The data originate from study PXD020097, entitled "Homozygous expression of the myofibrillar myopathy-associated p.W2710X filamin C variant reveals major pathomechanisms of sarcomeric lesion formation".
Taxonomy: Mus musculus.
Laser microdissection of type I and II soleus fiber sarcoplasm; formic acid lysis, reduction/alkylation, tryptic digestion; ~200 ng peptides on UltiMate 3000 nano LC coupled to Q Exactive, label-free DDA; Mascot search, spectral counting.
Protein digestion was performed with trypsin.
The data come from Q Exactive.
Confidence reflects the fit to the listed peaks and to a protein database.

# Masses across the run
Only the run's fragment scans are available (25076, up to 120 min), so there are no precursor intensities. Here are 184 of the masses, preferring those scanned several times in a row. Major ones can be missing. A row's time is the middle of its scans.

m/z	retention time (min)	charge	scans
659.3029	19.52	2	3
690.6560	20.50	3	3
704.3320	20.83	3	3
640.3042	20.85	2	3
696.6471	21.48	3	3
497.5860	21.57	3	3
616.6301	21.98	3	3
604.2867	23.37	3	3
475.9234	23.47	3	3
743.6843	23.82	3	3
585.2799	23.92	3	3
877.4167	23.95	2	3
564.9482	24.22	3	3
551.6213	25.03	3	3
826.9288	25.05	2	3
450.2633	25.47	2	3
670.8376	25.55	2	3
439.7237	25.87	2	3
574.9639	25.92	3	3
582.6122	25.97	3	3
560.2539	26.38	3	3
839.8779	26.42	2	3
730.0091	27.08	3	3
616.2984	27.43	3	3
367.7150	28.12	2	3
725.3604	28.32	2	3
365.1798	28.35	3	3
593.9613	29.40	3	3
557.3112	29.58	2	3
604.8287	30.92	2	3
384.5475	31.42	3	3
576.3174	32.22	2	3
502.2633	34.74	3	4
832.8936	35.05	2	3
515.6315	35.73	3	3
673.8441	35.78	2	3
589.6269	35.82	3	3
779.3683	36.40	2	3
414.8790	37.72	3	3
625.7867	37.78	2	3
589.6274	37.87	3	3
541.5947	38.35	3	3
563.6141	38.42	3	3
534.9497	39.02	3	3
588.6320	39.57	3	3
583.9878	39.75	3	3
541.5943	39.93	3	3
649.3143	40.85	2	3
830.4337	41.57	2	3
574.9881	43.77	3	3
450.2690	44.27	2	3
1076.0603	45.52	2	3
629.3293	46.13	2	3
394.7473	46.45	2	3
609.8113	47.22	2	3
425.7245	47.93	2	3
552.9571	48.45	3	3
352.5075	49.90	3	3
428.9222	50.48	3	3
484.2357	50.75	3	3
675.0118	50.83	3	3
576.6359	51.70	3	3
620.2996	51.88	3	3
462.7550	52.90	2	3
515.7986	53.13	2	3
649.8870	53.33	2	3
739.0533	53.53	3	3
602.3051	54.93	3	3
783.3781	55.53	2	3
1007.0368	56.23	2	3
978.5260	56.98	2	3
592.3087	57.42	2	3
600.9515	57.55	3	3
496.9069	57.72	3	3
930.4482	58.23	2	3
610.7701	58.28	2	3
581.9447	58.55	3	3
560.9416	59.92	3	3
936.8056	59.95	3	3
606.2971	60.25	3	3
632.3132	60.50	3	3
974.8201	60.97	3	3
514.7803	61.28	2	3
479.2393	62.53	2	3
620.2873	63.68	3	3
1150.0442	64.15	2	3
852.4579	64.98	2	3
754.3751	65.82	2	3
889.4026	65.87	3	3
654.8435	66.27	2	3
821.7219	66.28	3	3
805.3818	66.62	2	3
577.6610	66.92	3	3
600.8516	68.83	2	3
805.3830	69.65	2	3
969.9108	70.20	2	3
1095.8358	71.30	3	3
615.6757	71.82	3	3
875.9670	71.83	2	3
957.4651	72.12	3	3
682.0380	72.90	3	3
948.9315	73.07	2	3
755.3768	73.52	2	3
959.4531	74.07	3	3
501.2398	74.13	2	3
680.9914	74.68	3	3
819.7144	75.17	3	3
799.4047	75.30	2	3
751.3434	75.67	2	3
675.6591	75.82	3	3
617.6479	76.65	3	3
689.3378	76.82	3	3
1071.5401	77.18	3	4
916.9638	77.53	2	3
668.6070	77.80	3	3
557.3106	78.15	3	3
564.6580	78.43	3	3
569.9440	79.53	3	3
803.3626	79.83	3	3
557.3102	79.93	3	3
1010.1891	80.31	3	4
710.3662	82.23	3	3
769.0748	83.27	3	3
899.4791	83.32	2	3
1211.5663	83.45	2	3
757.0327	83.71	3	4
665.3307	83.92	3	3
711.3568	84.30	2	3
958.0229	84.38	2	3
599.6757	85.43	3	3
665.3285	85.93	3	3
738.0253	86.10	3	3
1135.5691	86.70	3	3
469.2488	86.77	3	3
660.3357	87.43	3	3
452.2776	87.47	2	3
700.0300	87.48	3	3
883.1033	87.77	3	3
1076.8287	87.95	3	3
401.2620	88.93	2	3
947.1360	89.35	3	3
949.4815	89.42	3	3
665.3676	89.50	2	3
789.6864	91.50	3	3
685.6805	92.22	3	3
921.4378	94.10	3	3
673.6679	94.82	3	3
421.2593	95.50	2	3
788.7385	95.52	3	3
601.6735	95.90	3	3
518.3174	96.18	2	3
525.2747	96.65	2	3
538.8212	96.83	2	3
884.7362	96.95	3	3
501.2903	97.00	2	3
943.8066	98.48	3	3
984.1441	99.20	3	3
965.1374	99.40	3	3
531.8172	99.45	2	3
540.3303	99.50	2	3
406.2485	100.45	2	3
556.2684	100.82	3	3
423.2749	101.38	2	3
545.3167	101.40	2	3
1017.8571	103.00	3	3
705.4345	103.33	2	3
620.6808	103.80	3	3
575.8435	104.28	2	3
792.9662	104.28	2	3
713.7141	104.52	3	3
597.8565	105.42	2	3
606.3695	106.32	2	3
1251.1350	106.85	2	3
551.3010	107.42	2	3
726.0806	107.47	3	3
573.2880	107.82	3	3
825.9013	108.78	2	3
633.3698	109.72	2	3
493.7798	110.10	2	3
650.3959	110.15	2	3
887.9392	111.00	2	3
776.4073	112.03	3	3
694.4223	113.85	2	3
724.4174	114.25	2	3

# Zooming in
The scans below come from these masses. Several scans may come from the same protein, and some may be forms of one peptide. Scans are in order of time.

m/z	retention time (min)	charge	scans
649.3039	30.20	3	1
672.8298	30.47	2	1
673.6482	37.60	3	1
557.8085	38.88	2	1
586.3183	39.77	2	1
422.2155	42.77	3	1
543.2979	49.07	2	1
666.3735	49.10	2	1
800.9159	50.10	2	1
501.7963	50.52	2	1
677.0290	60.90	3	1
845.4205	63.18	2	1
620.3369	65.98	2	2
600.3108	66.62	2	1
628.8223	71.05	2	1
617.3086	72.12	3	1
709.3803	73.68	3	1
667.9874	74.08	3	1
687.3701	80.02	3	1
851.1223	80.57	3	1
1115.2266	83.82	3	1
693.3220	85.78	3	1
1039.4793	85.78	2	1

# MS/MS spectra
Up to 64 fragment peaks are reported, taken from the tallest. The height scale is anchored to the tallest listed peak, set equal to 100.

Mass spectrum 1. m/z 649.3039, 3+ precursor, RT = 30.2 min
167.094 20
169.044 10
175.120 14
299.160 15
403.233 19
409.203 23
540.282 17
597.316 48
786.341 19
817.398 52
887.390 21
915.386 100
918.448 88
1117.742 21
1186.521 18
Assigned peaks: 915.386: b9, 918.448: y7, 817.398: y6, 597.316: y4, 409.203: y6(2+), 887.390: a9, 403.233: y3, 786.341: b8, 299.160: y4(2+), 175.120: y1
Suggested sequence: RPTDDGGSEITGYH(cam)VER
Confidence in the match: 70%
Alternatives: none
Source protein: Titin (Ttn, A2ASS6), if the peptide is right

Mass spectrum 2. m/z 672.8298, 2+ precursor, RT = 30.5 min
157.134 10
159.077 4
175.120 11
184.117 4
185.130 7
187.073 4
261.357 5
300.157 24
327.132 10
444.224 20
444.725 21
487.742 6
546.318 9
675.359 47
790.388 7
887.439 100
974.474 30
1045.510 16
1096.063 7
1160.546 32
Assigned peaks: 887.439: y7, 675.359: y5, 1160.546: y10, 974.474: y8, 300.157: b3, 444.725: y7(2+) isotope, 444.224: y7(2+), 1045.510: y9, 175.120: y1, 157.134: a2, 546.318: y4, 790.388: y6, 185.130: b2, 487.742: y8(2+), 187.073: internal AD, 159.077: internal AS
Suggested sequence: IADASPDEGWKR
Confidence in the match: 99%
Alternatives: none
Source protein: Titin (Ttn, A2ASS6)

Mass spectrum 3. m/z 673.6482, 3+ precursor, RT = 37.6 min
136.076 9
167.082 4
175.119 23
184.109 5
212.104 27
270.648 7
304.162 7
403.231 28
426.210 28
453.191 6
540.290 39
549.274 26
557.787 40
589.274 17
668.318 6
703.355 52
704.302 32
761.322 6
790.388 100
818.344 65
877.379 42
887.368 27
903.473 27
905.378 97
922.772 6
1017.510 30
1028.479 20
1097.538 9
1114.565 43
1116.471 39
Assigned peaks: 790.388: y6, 905.378: b8, 818.344: b7, 703.355: y5, 1114.565: y9, 877.379: a8, 557.787: y9(2+), 1116.471: b10, 540.290: y4, 704.302: b5, 1017.510: y8, 426.210: b3, 403.231: y3, 887.368: b8-H2O, 903.473: y7, 212.104: internal PN, 549.274: y9-NH3(2+), 175.119: y1, 589.274: b4, 136.076: Imm-Y, 1097.538: y9-NH3, 304.162: y2, 270.648: y4(2+), 761.322: b6, 453.191: b8(2+), 184.109: internal PN-CO
Suggested sequence: (cam)-RPDYDGGSPNLSYHVER
Confidence in the match: 70%
Alternatives: none
Source protein: Titin (Ttn, A2ASS6), if the peptide is right

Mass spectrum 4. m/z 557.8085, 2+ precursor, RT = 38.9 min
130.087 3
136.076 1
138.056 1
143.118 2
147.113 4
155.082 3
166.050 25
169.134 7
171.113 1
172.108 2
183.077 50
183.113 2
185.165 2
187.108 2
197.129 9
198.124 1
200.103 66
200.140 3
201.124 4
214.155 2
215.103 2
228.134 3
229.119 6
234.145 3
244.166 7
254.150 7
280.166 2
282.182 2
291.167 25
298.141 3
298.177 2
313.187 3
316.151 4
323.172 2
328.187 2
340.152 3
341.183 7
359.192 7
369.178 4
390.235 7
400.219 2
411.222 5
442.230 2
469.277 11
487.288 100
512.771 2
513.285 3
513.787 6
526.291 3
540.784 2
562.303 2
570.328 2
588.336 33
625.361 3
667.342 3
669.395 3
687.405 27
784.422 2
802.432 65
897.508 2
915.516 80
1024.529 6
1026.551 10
Assigned peaks: 487.288: y5, 915.516: y9, 200.103: b2, 802.432: y8, 183.077: b2-NH3, 588.336: y6, 687.405: y7, 291.167: y3, 469.277: y5-H2O, 1026.551: y10-NH3, 197.129: internal PV, 169.134: internal PV-CO, 390.235: y4, 341.183: internal PVGS, 254.150: internal PVG, 229.119: internal ID, 316.151: internal DVT, 147.113: y1, 201.124: internal VT, 313.187: b3, 513.285: y10-H2O(2+), 669.395: y7-H2O, 130.087: y1-NH3, 298.141: internal DVT-H2O, 234.145: y2, 298.177: internal VTP, 570.328: y6-H2O, 784.422: y8-H2O, 897.508: y9-H2O, 187.108: internal DV-CO, 183.113: internal VT-H2O, 280.166: internal VTP-H2O, 328.187: internal IDV, 172.108: a2, 215.103: internal DV
Suggested sequence: AQIDVTPVGSK
Confidence in the match: 99%
Alternatives: none
Source protein: Titin (Ttn, A2ASS6)

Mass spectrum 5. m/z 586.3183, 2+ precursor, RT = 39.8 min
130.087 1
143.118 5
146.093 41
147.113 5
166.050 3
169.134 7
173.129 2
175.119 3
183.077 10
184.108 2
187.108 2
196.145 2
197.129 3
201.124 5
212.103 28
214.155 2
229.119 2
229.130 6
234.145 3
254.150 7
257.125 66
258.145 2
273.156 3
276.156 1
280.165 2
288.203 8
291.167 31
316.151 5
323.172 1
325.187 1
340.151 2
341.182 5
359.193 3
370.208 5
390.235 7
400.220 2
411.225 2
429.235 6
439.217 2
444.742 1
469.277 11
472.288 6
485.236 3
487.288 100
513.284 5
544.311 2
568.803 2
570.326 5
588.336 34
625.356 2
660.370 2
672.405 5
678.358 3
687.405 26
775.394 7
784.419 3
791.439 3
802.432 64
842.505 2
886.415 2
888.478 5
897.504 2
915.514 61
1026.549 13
Compared with scan 4, the neutral mass is about 57.02 Da heavier. The peaks in common include that scan's y2, y3, y4, y5, y6, y7, y8 and y9. Moved by the same mass: that scan's b2 to 257.125, b3 to 370.208.
Assigned peaks: 487.288: y5, 257.125: b2, 802.432: y8, 915.514: y9, 588.336: y6, 291.167: y3, 687.405: y7, 1026.549: y10-NH3, 469.277: y5-H2O, 390.235: y4, 169.134: internal PV-CO, 254.150: internal PVG, 229.130: a2, 429.235: internal IDVT, 513.284: y10-H2O(2+), 316.151: internal DVT, 370.208: b3, 147.113: y1, 201.124: internal VT, 341.182: internal PVGS, 570.326: y6-H2O, 784.419: y8-H2O, 485.236: b4, 197.129: internal PV, 273.156: y3-H2O, 234.145: y2, 173.129: internal VT-CO, 229.119: internal ID, 897.504: y9-H2O, 130.087: y1-NH3
Suggested sequence: (cam)-AQIDVTPVGSK
Confidence in the match: 75%
Alternatives: none
Source protein: Titin (Ttn, A2ASS6), if the peptide is right

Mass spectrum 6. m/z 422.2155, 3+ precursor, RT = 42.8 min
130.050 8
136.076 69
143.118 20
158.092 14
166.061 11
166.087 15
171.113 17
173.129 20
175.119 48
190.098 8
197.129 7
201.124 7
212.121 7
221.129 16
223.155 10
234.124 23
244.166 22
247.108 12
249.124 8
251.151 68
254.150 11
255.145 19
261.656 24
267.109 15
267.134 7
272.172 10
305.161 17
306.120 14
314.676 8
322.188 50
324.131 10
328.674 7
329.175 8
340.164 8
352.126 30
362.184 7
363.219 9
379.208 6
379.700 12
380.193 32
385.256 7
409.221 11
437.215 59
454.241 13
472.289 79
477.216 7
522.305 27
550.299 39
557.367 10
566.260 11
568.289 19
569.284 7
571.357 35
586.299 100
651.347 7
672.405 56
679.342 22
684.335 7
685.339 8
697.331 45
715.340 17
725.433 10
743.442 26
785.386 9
Assigned peaks: 586.299: y4, 136.076: Imm-Y, 251.151: b2, 437.215: b4, 322.188: y2, 175.119: y1, 697.331: y5-H2O, 550.299: b5, 380.193: b3, 522.305: a5, 679.342: b6, 143.118: internal GI-CO, 568.289: y4-H2O, 171.113: internal GI, 305.161: y2-NH3, 715.340: y5, 221.129: internal TF-CO, 267.109: internal HE, 158.092: y1-NH3, 306.120: internal HEG-H2O, 409.221: a4, 324.131: internal HEG, 223.155: a2, 249.124: internal TF, 651.347: a6, 362.184: b3-H2O, 212.121: y3(2+)
Suggested sequence: LHEGIEYTFR
Confidence in the match: 99%
Alternatives: none
Source protein: Titin (Ttn, A2ASS6)

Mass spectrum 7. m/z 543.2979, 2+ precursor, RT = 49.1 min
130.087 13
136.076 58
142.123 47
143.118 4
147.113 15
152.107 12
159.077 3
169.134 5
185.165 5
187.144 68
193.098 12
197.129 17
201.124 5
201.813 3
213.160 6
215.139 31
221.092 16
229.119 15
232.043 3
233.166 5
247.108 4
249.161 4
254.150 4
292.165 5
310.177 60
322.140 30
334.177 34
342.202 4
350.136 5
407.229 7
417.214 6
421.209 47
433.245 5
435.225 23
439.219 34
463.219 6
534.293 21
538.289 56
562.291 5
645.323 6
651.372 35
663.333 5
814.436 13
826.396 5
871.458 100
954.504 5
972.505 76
Assigned peaks: 871.458: y7, 972.505: y8, 187.144: a2, 310.177: y2, 136.076: Imm-Y, 538.289: y4, 421.209: y3-H2O, 651.372: y5, 334.177: internal GYI, 439.219: y3, 215.139: b2, 322.140: internal TGY, 435.225: b4, 534.293: precursor-H2O(2+), 197.129: b2-H2O, 221.092: internal GY, 147.113: y1, 229.119: internal VE, 130.087: y1-NH3, 814.436: y6, 193.098: internal GY-CO, 407.229: a4, 213.160: internal IV, 417.214: b4-H2O, 433.245: internal GYIV, 185.165: internal IV-CO, 292.165: y2-H2O, 201.124: internal VE-CO, 342.202: internal IVE, 254.150: b3-H2O, 159.077: internal TG
Suggested sequence: ITGYIVEYK
Confidence in the match: 99%
Alternatives: none
Source protein: Titin (Ttn, A2ASS6)

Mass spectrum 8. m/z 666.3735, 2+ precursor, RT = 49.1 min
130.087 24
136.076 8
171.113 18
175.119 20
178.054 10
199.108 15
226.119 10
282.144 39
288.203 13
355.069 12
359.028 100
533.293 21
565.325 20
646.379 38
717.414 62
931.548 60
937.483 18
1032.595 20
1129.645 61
Assigned peaks: 717.414: y6, 1129.645: y10, 931.548: y8, 282.144: b3-H2O, 646.379: y5, 130.087: y1-NH3, 533.293: y4, 565.325: y10(2+), 1032.595: y9, 171.113: internal TP-CO, 199.108: internal TP
Suggested sequence: TTPTTLALEK(fo)TK
Confidence in the match: 75%
Alternatives: TTPTTLALEKTK(fo) (confidence 10%)
These differ only in where the modification sits.
Source protein: Titin (Ttn, A2ASS6)

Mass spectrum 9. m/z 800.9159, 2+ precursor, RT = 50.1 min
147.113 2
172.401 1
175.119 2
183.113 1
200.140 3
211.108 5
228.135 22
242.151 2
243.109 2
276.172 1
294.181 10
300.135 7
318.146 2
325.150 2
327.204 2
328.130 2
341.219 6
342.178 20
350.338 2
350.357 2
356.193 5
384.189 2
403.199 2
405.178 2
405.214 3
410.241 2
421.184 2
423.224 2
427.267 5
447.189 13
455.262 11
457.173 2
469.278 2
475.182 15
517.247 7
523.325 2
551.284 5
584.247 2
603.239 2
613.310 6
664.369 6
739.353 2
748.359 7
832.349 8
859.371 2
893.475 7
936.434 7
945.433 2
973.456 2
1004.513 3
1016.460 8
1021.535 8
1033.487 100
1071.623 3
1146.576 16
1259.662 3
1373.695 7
Assigned peaks: 1033.487: y8, 228.135: b2, 342.178: b3, 1146.576: y9, 455.262: b4, 1016.460: y8-NH3, 1373.695: y11, 517.247: y8(2+), 936.434: y7, 613.310: y4, 341.219: internal NLL, 427.267: a4, 356.193: internal QNL, 211.108: b2-NH3, 200.140: a2, 1259.662: y10, 243.109: internal QN, 584.247: internal PGHEY, 469.278: internal QNLL, 421.184: internal PGHE, 325.150: b3-NH3, 175.119: y1
Suggested sequence: VQNLLPGHEYQFR
Confidence in the match: 99%
Alternatives: none
Source protein: Titin (Ttn, A2ASS6)

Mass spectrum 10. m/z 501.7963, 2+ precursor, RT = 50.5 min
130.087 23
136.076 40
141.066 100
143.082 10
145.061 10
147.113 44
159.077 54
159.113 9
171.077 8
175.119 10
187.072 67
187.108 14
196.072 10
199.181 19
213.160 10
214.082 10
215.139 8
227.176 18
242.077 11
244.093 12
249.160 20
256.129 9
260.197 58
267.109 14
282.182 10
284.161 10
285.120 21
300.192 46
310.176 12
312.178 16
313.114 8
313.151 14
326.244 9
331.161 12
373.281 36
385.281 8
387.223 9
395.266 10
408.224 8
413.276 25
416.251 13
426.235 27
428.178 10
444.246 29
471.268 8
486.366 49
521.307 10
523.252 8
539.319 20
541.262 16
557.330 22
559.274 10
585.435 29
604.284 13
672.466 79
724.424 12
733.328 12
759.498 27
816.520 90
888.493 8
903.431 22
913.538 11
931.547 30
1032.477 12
Assigned peaks: 816.520: y8, 672.466: y6, 187.072: b2, 260.197: y2, 159.077: a2, 486.366: y4, 300.192: internal SVL, 147.113: y1, 373.281: y3, 931.547: y9, 585.435: y5, 759.498: y7, 413.276: internal SVLI, 130.087: y1-NH3, 199.181: internal LI-CO, 227.176: internal LI, 187.108: internal SV, 244.093: b3, 331.161: internal GSSV, 913.538: y9-H2O, 145.061: internal GS, 213.160: internal VL, 282.182: internal SVL-H2O, 159.113: internal SV-CO, 387.223: internal SSVL, 326.244: internal VLI, 313.114: b4-H2O
Suggested sequence: ADGSSVLIIK
Confidence in the match: 99%
Alternatives: none
Source protein: Titin (Ttn, A2ASS6)
Apparently also in the isolation window: STGLIEGLEYEHR [z=3] - 175.119: y1, 312.178: y2, 604.284: y4, 733.328: y5, 903.431: y7, 1032.477: y8

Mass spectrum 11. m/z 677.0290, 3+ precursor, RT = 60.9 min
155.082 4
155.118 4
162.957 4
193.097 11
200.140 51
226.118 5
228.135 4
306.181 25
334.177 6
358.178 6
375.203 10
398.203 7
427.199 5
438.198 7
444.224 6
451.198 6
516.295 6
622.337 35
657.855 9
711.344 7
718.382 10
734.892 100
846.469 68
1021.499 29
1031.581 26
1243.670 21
Assigned peaks: 734.892: y14(2+), 846.469: y8, 200.140: a2, 622.337: y11(2+), 1031.581: y9, 1243.670: y11, 375.203: b3, 657.855: y12(2+), 438.198: internal PGAPD, 398.203: internal PDK(cam), 516.295: y9(2+), 444.224: b4-H2O, 358.178: b3-NH3, 334.177: internal FSV, 226.118: internal PGA, 228.135: b2, 155.082: internal PG
Suggested sequence: NLFSVPGAPDK(cam)PTVSSVTR
Confidence in the match: 40%
Alternatives: none
Source protein: Titin (Ttn, A2ASS6), if the peptide is right

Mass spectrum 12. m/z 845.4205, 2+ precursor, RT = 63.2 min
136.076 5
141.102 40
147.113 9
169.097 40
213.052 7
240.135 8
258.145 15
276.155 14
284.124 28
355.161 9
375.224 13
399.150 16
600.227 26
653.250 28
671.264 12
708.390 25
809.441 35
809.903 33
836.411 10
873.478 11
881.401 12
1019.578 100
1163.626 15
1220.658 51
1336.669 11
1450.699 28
Assigned peaks: 1019.578: y9, 1220.658: y12, 141.102: a2, 169.097: b2, 809.441: y7, 809.903: y16(2+), 1450.699: y14, 653.250: b8-H2O, 284.124: internal PAD, 708.390: y6, 399.150: internal PADD, 1163.626: y11, 258.145: y2-H2O, 276.155: y2, 375.224: y3, 881.401: b10, 671.264: b8, 836.411: precursor-H2O(2+), 147.113: y1, 355.161: b4, 240.135: b3, 136.076: Imm-Y
Suggested sequence: APADDGGSPITGYLVEK
Confidence in the match: 99%
Alternatives: none
Source protein: Titin (Ttn, A2ASS6)

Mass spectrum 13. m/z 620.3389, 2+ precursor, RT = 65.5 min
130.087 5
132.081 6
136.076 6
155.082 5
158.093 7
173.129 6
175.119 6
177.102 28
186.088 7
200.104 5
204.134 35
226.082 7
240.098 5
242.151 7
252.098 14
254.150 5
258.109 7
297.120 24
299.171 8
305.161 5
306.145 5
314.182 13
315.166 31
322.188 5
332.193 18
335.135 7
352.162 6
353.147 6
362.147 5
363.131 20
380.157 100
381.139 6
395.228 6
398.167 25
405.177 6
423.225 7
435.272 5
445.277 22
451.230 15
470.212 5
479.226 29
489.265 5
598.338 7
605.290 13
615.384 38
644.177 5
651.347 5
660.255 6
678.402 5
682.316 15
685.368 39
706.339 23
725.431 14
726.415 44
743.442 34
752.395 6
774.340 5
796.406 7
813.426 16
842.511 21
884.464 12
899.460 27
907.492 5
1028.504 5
Assigned peaks: 380.157: b4-H2O, 726.415: y7-NH3, 615.384: y6, 204.134: y2, 743.442: y7, 315.166: y3-NH3, 479.226: b5-H2O, 398.167: b4, 297.120: b3, 445.277: y4, 842.511: y8, 332.193: y3, 682.316: b7, 314.182: y3-H2O, 299.171: internal QGL, 226.082: b2, 186.088: internal NA, 242.151: internal IQ, 158.093: internal NA-CO, 381.139: b4-NH3, 130.087: y1-NH3
Suggested sequence: (pyro)-QNATVQGLIQGK
Confidence in the match: 99%
Alternatives: none
Source protein: Titin (Ttn, A2ASS6)

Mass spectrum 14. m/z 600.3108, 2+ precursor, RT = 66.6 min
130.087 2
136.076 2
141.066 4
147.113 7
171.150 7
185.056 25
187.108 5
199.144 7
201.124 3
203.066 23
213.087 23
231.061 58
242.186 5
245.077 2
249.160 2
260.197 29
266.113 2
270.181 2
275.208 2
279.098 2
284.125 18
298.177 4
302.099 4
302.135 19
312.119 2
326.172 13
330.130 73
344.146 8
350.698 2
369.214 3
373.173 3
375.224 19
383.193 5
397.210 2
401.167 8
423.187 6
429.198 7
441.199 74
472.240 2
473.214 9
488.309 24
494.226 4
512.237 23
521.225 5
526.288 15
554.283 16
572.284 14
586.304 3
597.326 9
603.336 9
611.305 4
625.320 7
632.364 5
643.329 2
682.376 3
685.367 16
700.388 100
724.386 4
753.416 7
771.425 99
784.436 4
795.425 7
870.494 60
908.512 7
Assigned peaks: 700.388: y6, 771.425: y7, 441.199: internal PDLD, 330.130: b3, 870.494: y8, 231.061: b2, 260.197: y2, 488.309: y4, 213.087: internal PD, 203.066: a2, 302.135: a3, 375.224: y3, 284.125: internal APD, 554.283: internal PDLDL, 326.172: internal PDL, 603.336: y5, 344.146: internal DLD, 199.144: internal VV, 753.416: y7-H2O, 147.113: y1, 171.150: internal VV-CO, 429.198: b4, 242.186: y2-H2O, 383.193: internal VAPD, 586.304: y5-NH3, 682.376: y6-H2O, 350.698: y6(2+), 130.087: y1-NH3, 397.210: internal APDL, 312.119: b3-H2O, 270.181: internal VVA
Suggested sequence: DDVVAPDLDLK
Confidence in the match: 99%
Alternatives: none
Source protein: Titin (Ttn, A2ASS6)

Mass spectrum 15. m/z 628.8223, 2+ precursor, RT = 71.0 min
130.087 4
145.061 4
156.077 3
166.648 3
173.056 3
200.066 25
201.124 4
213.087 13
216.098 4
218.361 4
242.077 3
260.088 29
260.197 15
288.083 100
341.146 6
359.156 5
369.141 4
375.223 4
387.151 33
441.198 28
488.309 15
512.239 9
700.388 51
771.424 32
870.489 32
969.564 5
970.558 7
Against scan 14, this peptide measures about 57.02 Da heavier. The peaks in common include that scan's y2, y3, y4, y6, y7 and y8. Moved by the same mass: that scan's b2 to 288.083, b3 to 387.151.
Assigned peaks: 288.083: b2, 700.388: y6, 387.151: b3, 771.424: y7, 870.489: y8, 260.088: a2, 441.198: internal PDLD, 488.309: y4, 260.197: y2, 213.087: internal PD, 969.564: y9, 359.156: a3, 375.223: y3, 145.061: a1, 369.141: b3-H2O, 130.087: y1-NH3, 173.056: b1
Suggested sequence: (cam)-DDVVAPDLDLK
Confidence in the match: 80%
Alternatives: D(cam)DVVAPDLDLK (confidence 5%)
These differ only in where the modification sits.
Source protein: Titin (Ttn, A2ASS6)

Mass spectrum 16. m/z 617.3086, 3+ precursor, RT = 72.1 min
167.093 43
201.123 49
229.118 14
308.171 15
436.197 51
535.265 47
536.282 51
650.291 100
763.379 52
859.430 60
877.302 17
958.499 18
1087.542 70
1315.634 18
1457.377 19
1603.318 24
Assigned peaks: 650.291: y5, 1087.542: b9, 859.430: b7, 763.379: y6, 436.197: y3, 536.282: b4, 201.123: a2, 535.265: y4, 958.499: b8, 308.171: internal LH(cam), 229.118: b2
Suggested sequence: DILH(cam)PPEVELDVTC(cam)R
Confidence in the match: 70%
Alternatives: none
Source protein: Titin (Ttn, A2ASS6), if the peptide is right

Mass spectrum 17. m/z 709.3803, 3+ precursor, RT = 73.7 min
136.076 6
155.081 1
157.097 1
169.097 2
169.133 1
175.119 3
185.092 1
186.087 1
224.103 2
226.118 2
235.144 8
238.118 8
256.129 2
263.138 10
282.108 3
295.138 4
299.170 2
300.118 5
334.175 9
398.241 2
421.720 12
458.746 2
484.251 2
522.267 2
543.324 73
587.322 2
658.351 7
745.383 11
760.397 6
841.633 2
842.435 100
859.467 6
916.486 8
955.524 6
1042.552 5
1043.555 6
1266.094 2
Assigned peaks: 842.435: y8, 543.324: y5, 421.720: y8(2+), 745.383: y7, 263.138: b2, 334.175: b3, 916.486: b10, 235.144: a2, 238.118: internal PAS-H2O, 658.351: y6, 136.076: Imm-Y, 760.397: b8, 859.467: b9, 955.524: y9, 1043.555: y10 isotope, 1042.552: y10, 300.118: internal PSD, 175.119: y1, 282.108: internal PSD-H2O, 226.118: internal GPA, 299.170: internal AIN, 256.129: internal PAS, 169.097: internal PA, 185.092: internal PS, 157.097: internal GV, 155.081: internal GP, 186.087: internal NA
Suggested sequence: VYAINAAGVGPASLPSDPVTAR
Confidence in the match: 99%
Alternatives: none
Source protein: Titin (Ttn, A2ASS6)

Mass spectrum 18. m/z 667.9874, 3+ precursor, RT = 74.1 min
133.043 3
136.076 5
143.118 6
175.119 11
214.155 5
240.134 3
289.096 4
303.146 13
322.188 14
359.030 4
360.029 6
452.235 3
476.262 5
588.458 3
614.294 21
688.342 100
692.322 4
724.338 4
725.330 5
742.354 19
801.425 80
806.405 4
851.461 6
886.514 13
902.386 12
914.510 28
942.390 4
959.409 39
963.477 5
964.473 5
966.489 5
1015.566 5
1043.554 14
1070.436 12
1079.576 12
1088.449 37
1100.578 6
Assigned peaks: 688.342: b5, 801.425: b6, 959.409: y7, 1088.449: y8, 914.510: b7, 614.294: y4, 742.354: y5, 1043.554: b8, 322.188: y2, 886.514: a7, 1070.436: y8-H2O, 902.386: y6, 175.119: y1, 1100.578: b9, 1015.566: a8, 725.330: y5-NH3, 476.262: b3, 136.076: Imm-Y, 724.338: y5-H2O, 289.096: internal C(cam)Q, 133.043: Imm-C(cam)
Suggested sequence: (cam)-YRVPDLLEGC(cam)QYEFR
Confidence in the match: 60%
Alternatives: none
Source protein: Titin (Ttn, A2ASS6), if the peptide is right

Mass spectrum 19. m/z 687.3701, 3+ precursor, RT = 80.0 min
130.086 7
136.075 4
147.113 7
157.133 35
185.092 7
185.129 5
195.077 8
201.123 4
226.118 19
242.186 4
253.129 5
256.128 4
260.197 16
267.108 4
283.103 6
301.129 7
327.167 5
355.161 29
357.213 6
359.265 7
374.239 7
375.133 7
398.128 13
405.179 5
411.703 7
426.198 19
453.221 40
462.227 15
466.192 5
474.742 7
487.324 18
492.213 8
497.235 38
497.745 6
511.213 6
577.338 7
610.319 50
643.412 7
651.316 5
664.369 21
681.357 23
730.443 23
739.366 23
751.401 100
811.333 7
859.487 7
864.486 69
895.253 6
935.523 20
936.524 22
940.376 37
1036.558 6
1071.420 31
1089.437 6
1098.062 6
Assigned peaks: 751.401: y7, 864.486: y8, 610.319: b6, 497.235: internal PQEAA, 157.133: a2, 355.161: internal PQE, 681.357: b7, 936.524: y9 isotope, 664.369: y6, 935.523: y9, 226.118: internal PQ, 426.198: internal PQEA, 260.197: y2, 147.113: y1, 577.338: y5, 359.265: y3, 130.086: y1-NH3, 185.129: b2, 405.179: internal SSMV, 242.186: y2-H2O, 201.123: internal IS
Suggested sequence: ALPQEAAIETTAISSSMVIK
Confidence in the match: 99%
Alternatives: none
Source protein: Titin (Ttn, A2ASS6)

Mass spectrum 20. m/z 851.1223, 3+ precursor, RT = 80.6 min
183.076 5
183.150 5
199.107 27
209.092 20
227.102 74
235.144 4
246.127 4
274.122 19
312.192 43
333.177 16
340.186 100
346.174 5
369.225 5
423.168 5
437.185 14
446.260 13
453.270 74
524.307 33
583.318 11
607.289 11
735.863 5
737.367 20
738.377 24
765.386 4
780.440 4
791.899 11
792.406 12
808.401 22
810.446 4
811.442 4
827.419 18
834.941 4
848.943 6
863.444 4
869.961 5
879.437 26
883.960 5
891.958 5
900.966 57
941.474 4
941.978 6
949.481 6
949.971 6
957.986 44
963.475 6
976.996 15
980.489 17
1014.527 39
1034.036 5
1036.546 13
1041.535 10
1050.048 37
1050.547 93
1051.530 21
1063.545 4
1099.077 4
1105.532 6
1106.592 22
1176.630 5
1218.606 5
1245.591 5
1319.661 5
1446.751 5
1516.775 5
Assigned peaks: 340.186: b3, 1050.547: y19(2+) isotope, 453.270: b4, 227.102: b2, 900.966: y16(2+), 957.986: y17(2+), 312.192: a3, 1014.527: y18(2+), 1050.048: y19(2+), 524.307: b5, 199.107: a2, 738.377: y13(2+), 1106.592: y20(2+), 209.092: b2-H2O, 333.177: y3, 1036.546: y9, 446.260: y4, 583.318: y5, 1041.535: y19-NH3(2+), 949.481: y17-NH3(2+), 1319.661: y12, 891.958: y16-H2O(2+), 811.442: y7 isotope, 810.446: y7
Suggested sequence: (fo)-TPILAINPIDRPGEPENLHIADK
Confidence in the match: 80%
Alternatives: T(fo)PILAINPIDRPGEPENLHIADK (confidence 5%)
These differ only in where the modification sits.
Source protein: Titin (Ttn, A2ASS6)

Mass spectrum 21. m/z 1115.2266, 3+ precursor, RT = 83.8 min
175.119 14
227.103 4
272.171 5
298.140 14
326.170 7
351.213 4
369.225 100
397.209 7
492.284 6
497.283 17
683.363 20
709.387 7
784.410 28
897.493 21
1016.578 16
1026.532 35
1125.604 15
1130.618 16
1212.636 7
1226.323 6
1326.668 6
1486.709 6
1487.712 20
Assigned peaks: 369.225: y3, 1026.532: y8, 784.410: y6, 897.493: y7, 683.363: y5, 497.283: y4, 1016.578: b10, 1130.618: b11, 1125.604: y9, 175.119: y1, 298.140: internal PEA, 1212.636: y10, 709.387: b7, 397.209: b4, 326.170: b3, 1486.709: y12, 492.284: internal PSPPI, 1326.668: y11, 272.171: y2, 351.213: y3-H2O, 227.103: internal PE
Suggested sequence: DPIAKPSPPINPEAIDTTC(cam)NSVELTWQPPR
Confidence in the match: 99%
Alternatives: none
Source protein: Titin (Ttn, A2ASS6)

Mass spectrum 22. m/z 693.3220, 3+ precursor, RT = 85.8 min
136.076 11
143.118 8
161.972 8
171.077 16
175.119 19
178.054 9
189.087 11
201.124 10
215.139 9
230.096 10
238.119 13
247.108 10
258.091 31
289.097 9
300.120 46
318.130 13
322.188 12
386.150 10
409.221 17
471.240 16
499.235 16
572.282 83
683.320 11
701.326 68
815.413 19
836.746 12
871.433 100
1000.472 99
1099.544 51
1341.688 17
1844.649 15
Assigned peaks: 871.433: y7, 1000.472: y8, 572.282: y4, 701.326: y5, 1099.544: y9, 300.120: b3-H2O, 258.091: internal PC(cam), 175.119: y1, 409.221: y3, 499.235: internal PC(cam)AGL, 171.077: b2-H2O, 318.130: b3, 322.188: y2, 189.087: b2, 136.076: Imm-Y, 683.320: y5-H2O, 230.096: internal PC(cam)-CO, 386.150: internal PC(cam)AG, 289.097: internal C(cam)AG
Suggested sequence: STEYPC(cam)AGLVEGLEYSFR
Confidence in the match: 99%
Alternatives: none
Source protein: Titin (Ttn, A2ASS6)

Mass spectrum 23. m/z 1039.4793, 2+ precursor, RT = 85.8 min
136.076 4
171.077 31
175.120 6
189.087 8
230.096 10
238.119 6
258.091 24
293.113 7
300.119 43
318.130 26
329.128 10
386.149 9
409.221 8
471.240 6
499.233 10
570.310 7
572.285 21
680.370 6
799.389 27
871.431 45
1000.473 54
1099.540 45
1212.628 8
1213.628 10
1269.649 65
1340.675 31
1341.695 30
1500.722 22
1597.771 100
Same neutral mass as scan 22, at another charge and at about the same time. Recurring here: that scan's b2, b3, y1, y3, y4, y7, y8 and y9.
Assigned peaks: 1597.771: y14, 1269.649: y11, 1000.473: y8, 1099.540: y9, 871.431: y7, 300.119: b3-H2O, 171.077: b2-H2O, 1340.675: y12, 799.389: y14(2+), 318.130: b3, 258.091: internal PC(cam), 1500.722: y13, 572.285: y4, 329.128: internal PC(cam)A, 499.233: internal PC(cam)AGL, 1213.628: y10 isotope, 230.096: internal PC(cam)-CO, 386.149: internal PC(cam)AG, 409.221: y3, 1212.628: y10, 189.087: b2, 293.113: internal EY, 175.120: y1, 136.076: Imm-Y
Suggested sequence: STEYPC(cam)AGLVEGLEYSFR
Confidence in the match: 99%
Alternatives: none
Source protein: Titin (Ttn, A2ASS6)

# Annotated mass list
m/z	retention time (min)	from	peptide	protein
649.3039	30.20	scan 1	RPTDDGGSEITGYH(cam)VER (uncertain)	Ttn, if the peptide is right
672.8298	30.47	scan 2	IADASPDEGWKR	Ttn
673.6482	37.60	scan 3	(cam)-RPDYDGGSPNLSYHVER (uncertain)	Ttn, if the peptide is right
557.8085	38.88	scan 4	AQIDVTPVGSK	Ttn
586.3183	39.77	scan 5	(cam)-AQIDVTPVGSK (uncertain)	Ttn, if the peptide is right
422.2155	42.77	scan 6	LHEGIEYTFR	Ttn
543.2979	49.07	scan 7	ITGYIVEYK	Ttn
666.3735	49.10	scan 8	TTPTTLALEK(fo)TK (site uncertain)	Ttn
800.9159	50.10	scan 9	VQNLLPGHEYQFR	Ttn
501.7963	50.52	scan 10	ADGSSVLIIK	Ttn
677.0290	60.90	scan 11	NLFSVPGAPDK(cam)PTVSSVTR (only a guess)	Ttn, if the peptide is right
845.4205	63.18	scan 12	APADDGGSPITGYLVEK	Ttn
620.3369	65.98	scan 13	(pyro)-QNATVQGLIQGK	Ttn
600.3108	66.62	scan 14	DDVVAPDLDLK	Ttn
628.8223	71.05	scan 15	(cam)-DDVVAPDLDLK (site uncertain)	Ttn
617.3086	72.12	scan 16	DILH(cam)PPEVELDVTC(cam)R (uncertain)	Ttn, if the peptide is right
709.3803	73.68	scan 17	VYAINAAGVGPASLPSDPVTAR	Ttn
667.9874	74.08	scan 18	(cam)-YRVPDLLEGC(cam)QYEFR (uncertain)	Ttn, if the peptide is right
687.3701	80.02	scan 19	ALPQEAAIETTAISSSMVIK	Ttn
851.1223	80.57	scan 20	(fo)-TPILAINPIDRPGEPENLHIADK (site uncertain)	Ttn
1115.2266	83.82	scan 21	DPIAKPSPPINPEAIDTTC(cam)NSVELTWQPPR	Ttn
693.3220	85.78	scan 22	STEYPC(cam)AGLVEGLEYSFR	Ttn
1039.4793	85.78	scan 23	STEYPC(cam)AGLVEGLEYSFR	Ttn

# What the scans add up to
- Scans 2, 4, 6, 7, 8, 9, 10, 12, 13, 14, 15, 17, 19, 20, 21, 22 and 23: 15 peptides of Titin (Ttn, A2ASS6). These scans cover residues 18184-18205, 18241-18249, 18353-18372, 18462-18473, 18658-18669, 18897-18926, 19052-19062, 19879-19901, 20246-20258, 20328-20339, 20739-20748, 20937-20954, 21299-21315, 21764-21774 and 21929-21938 of its 35213 residues. Scans 1, 3, 5, 11, 16 and 18 may belong here too.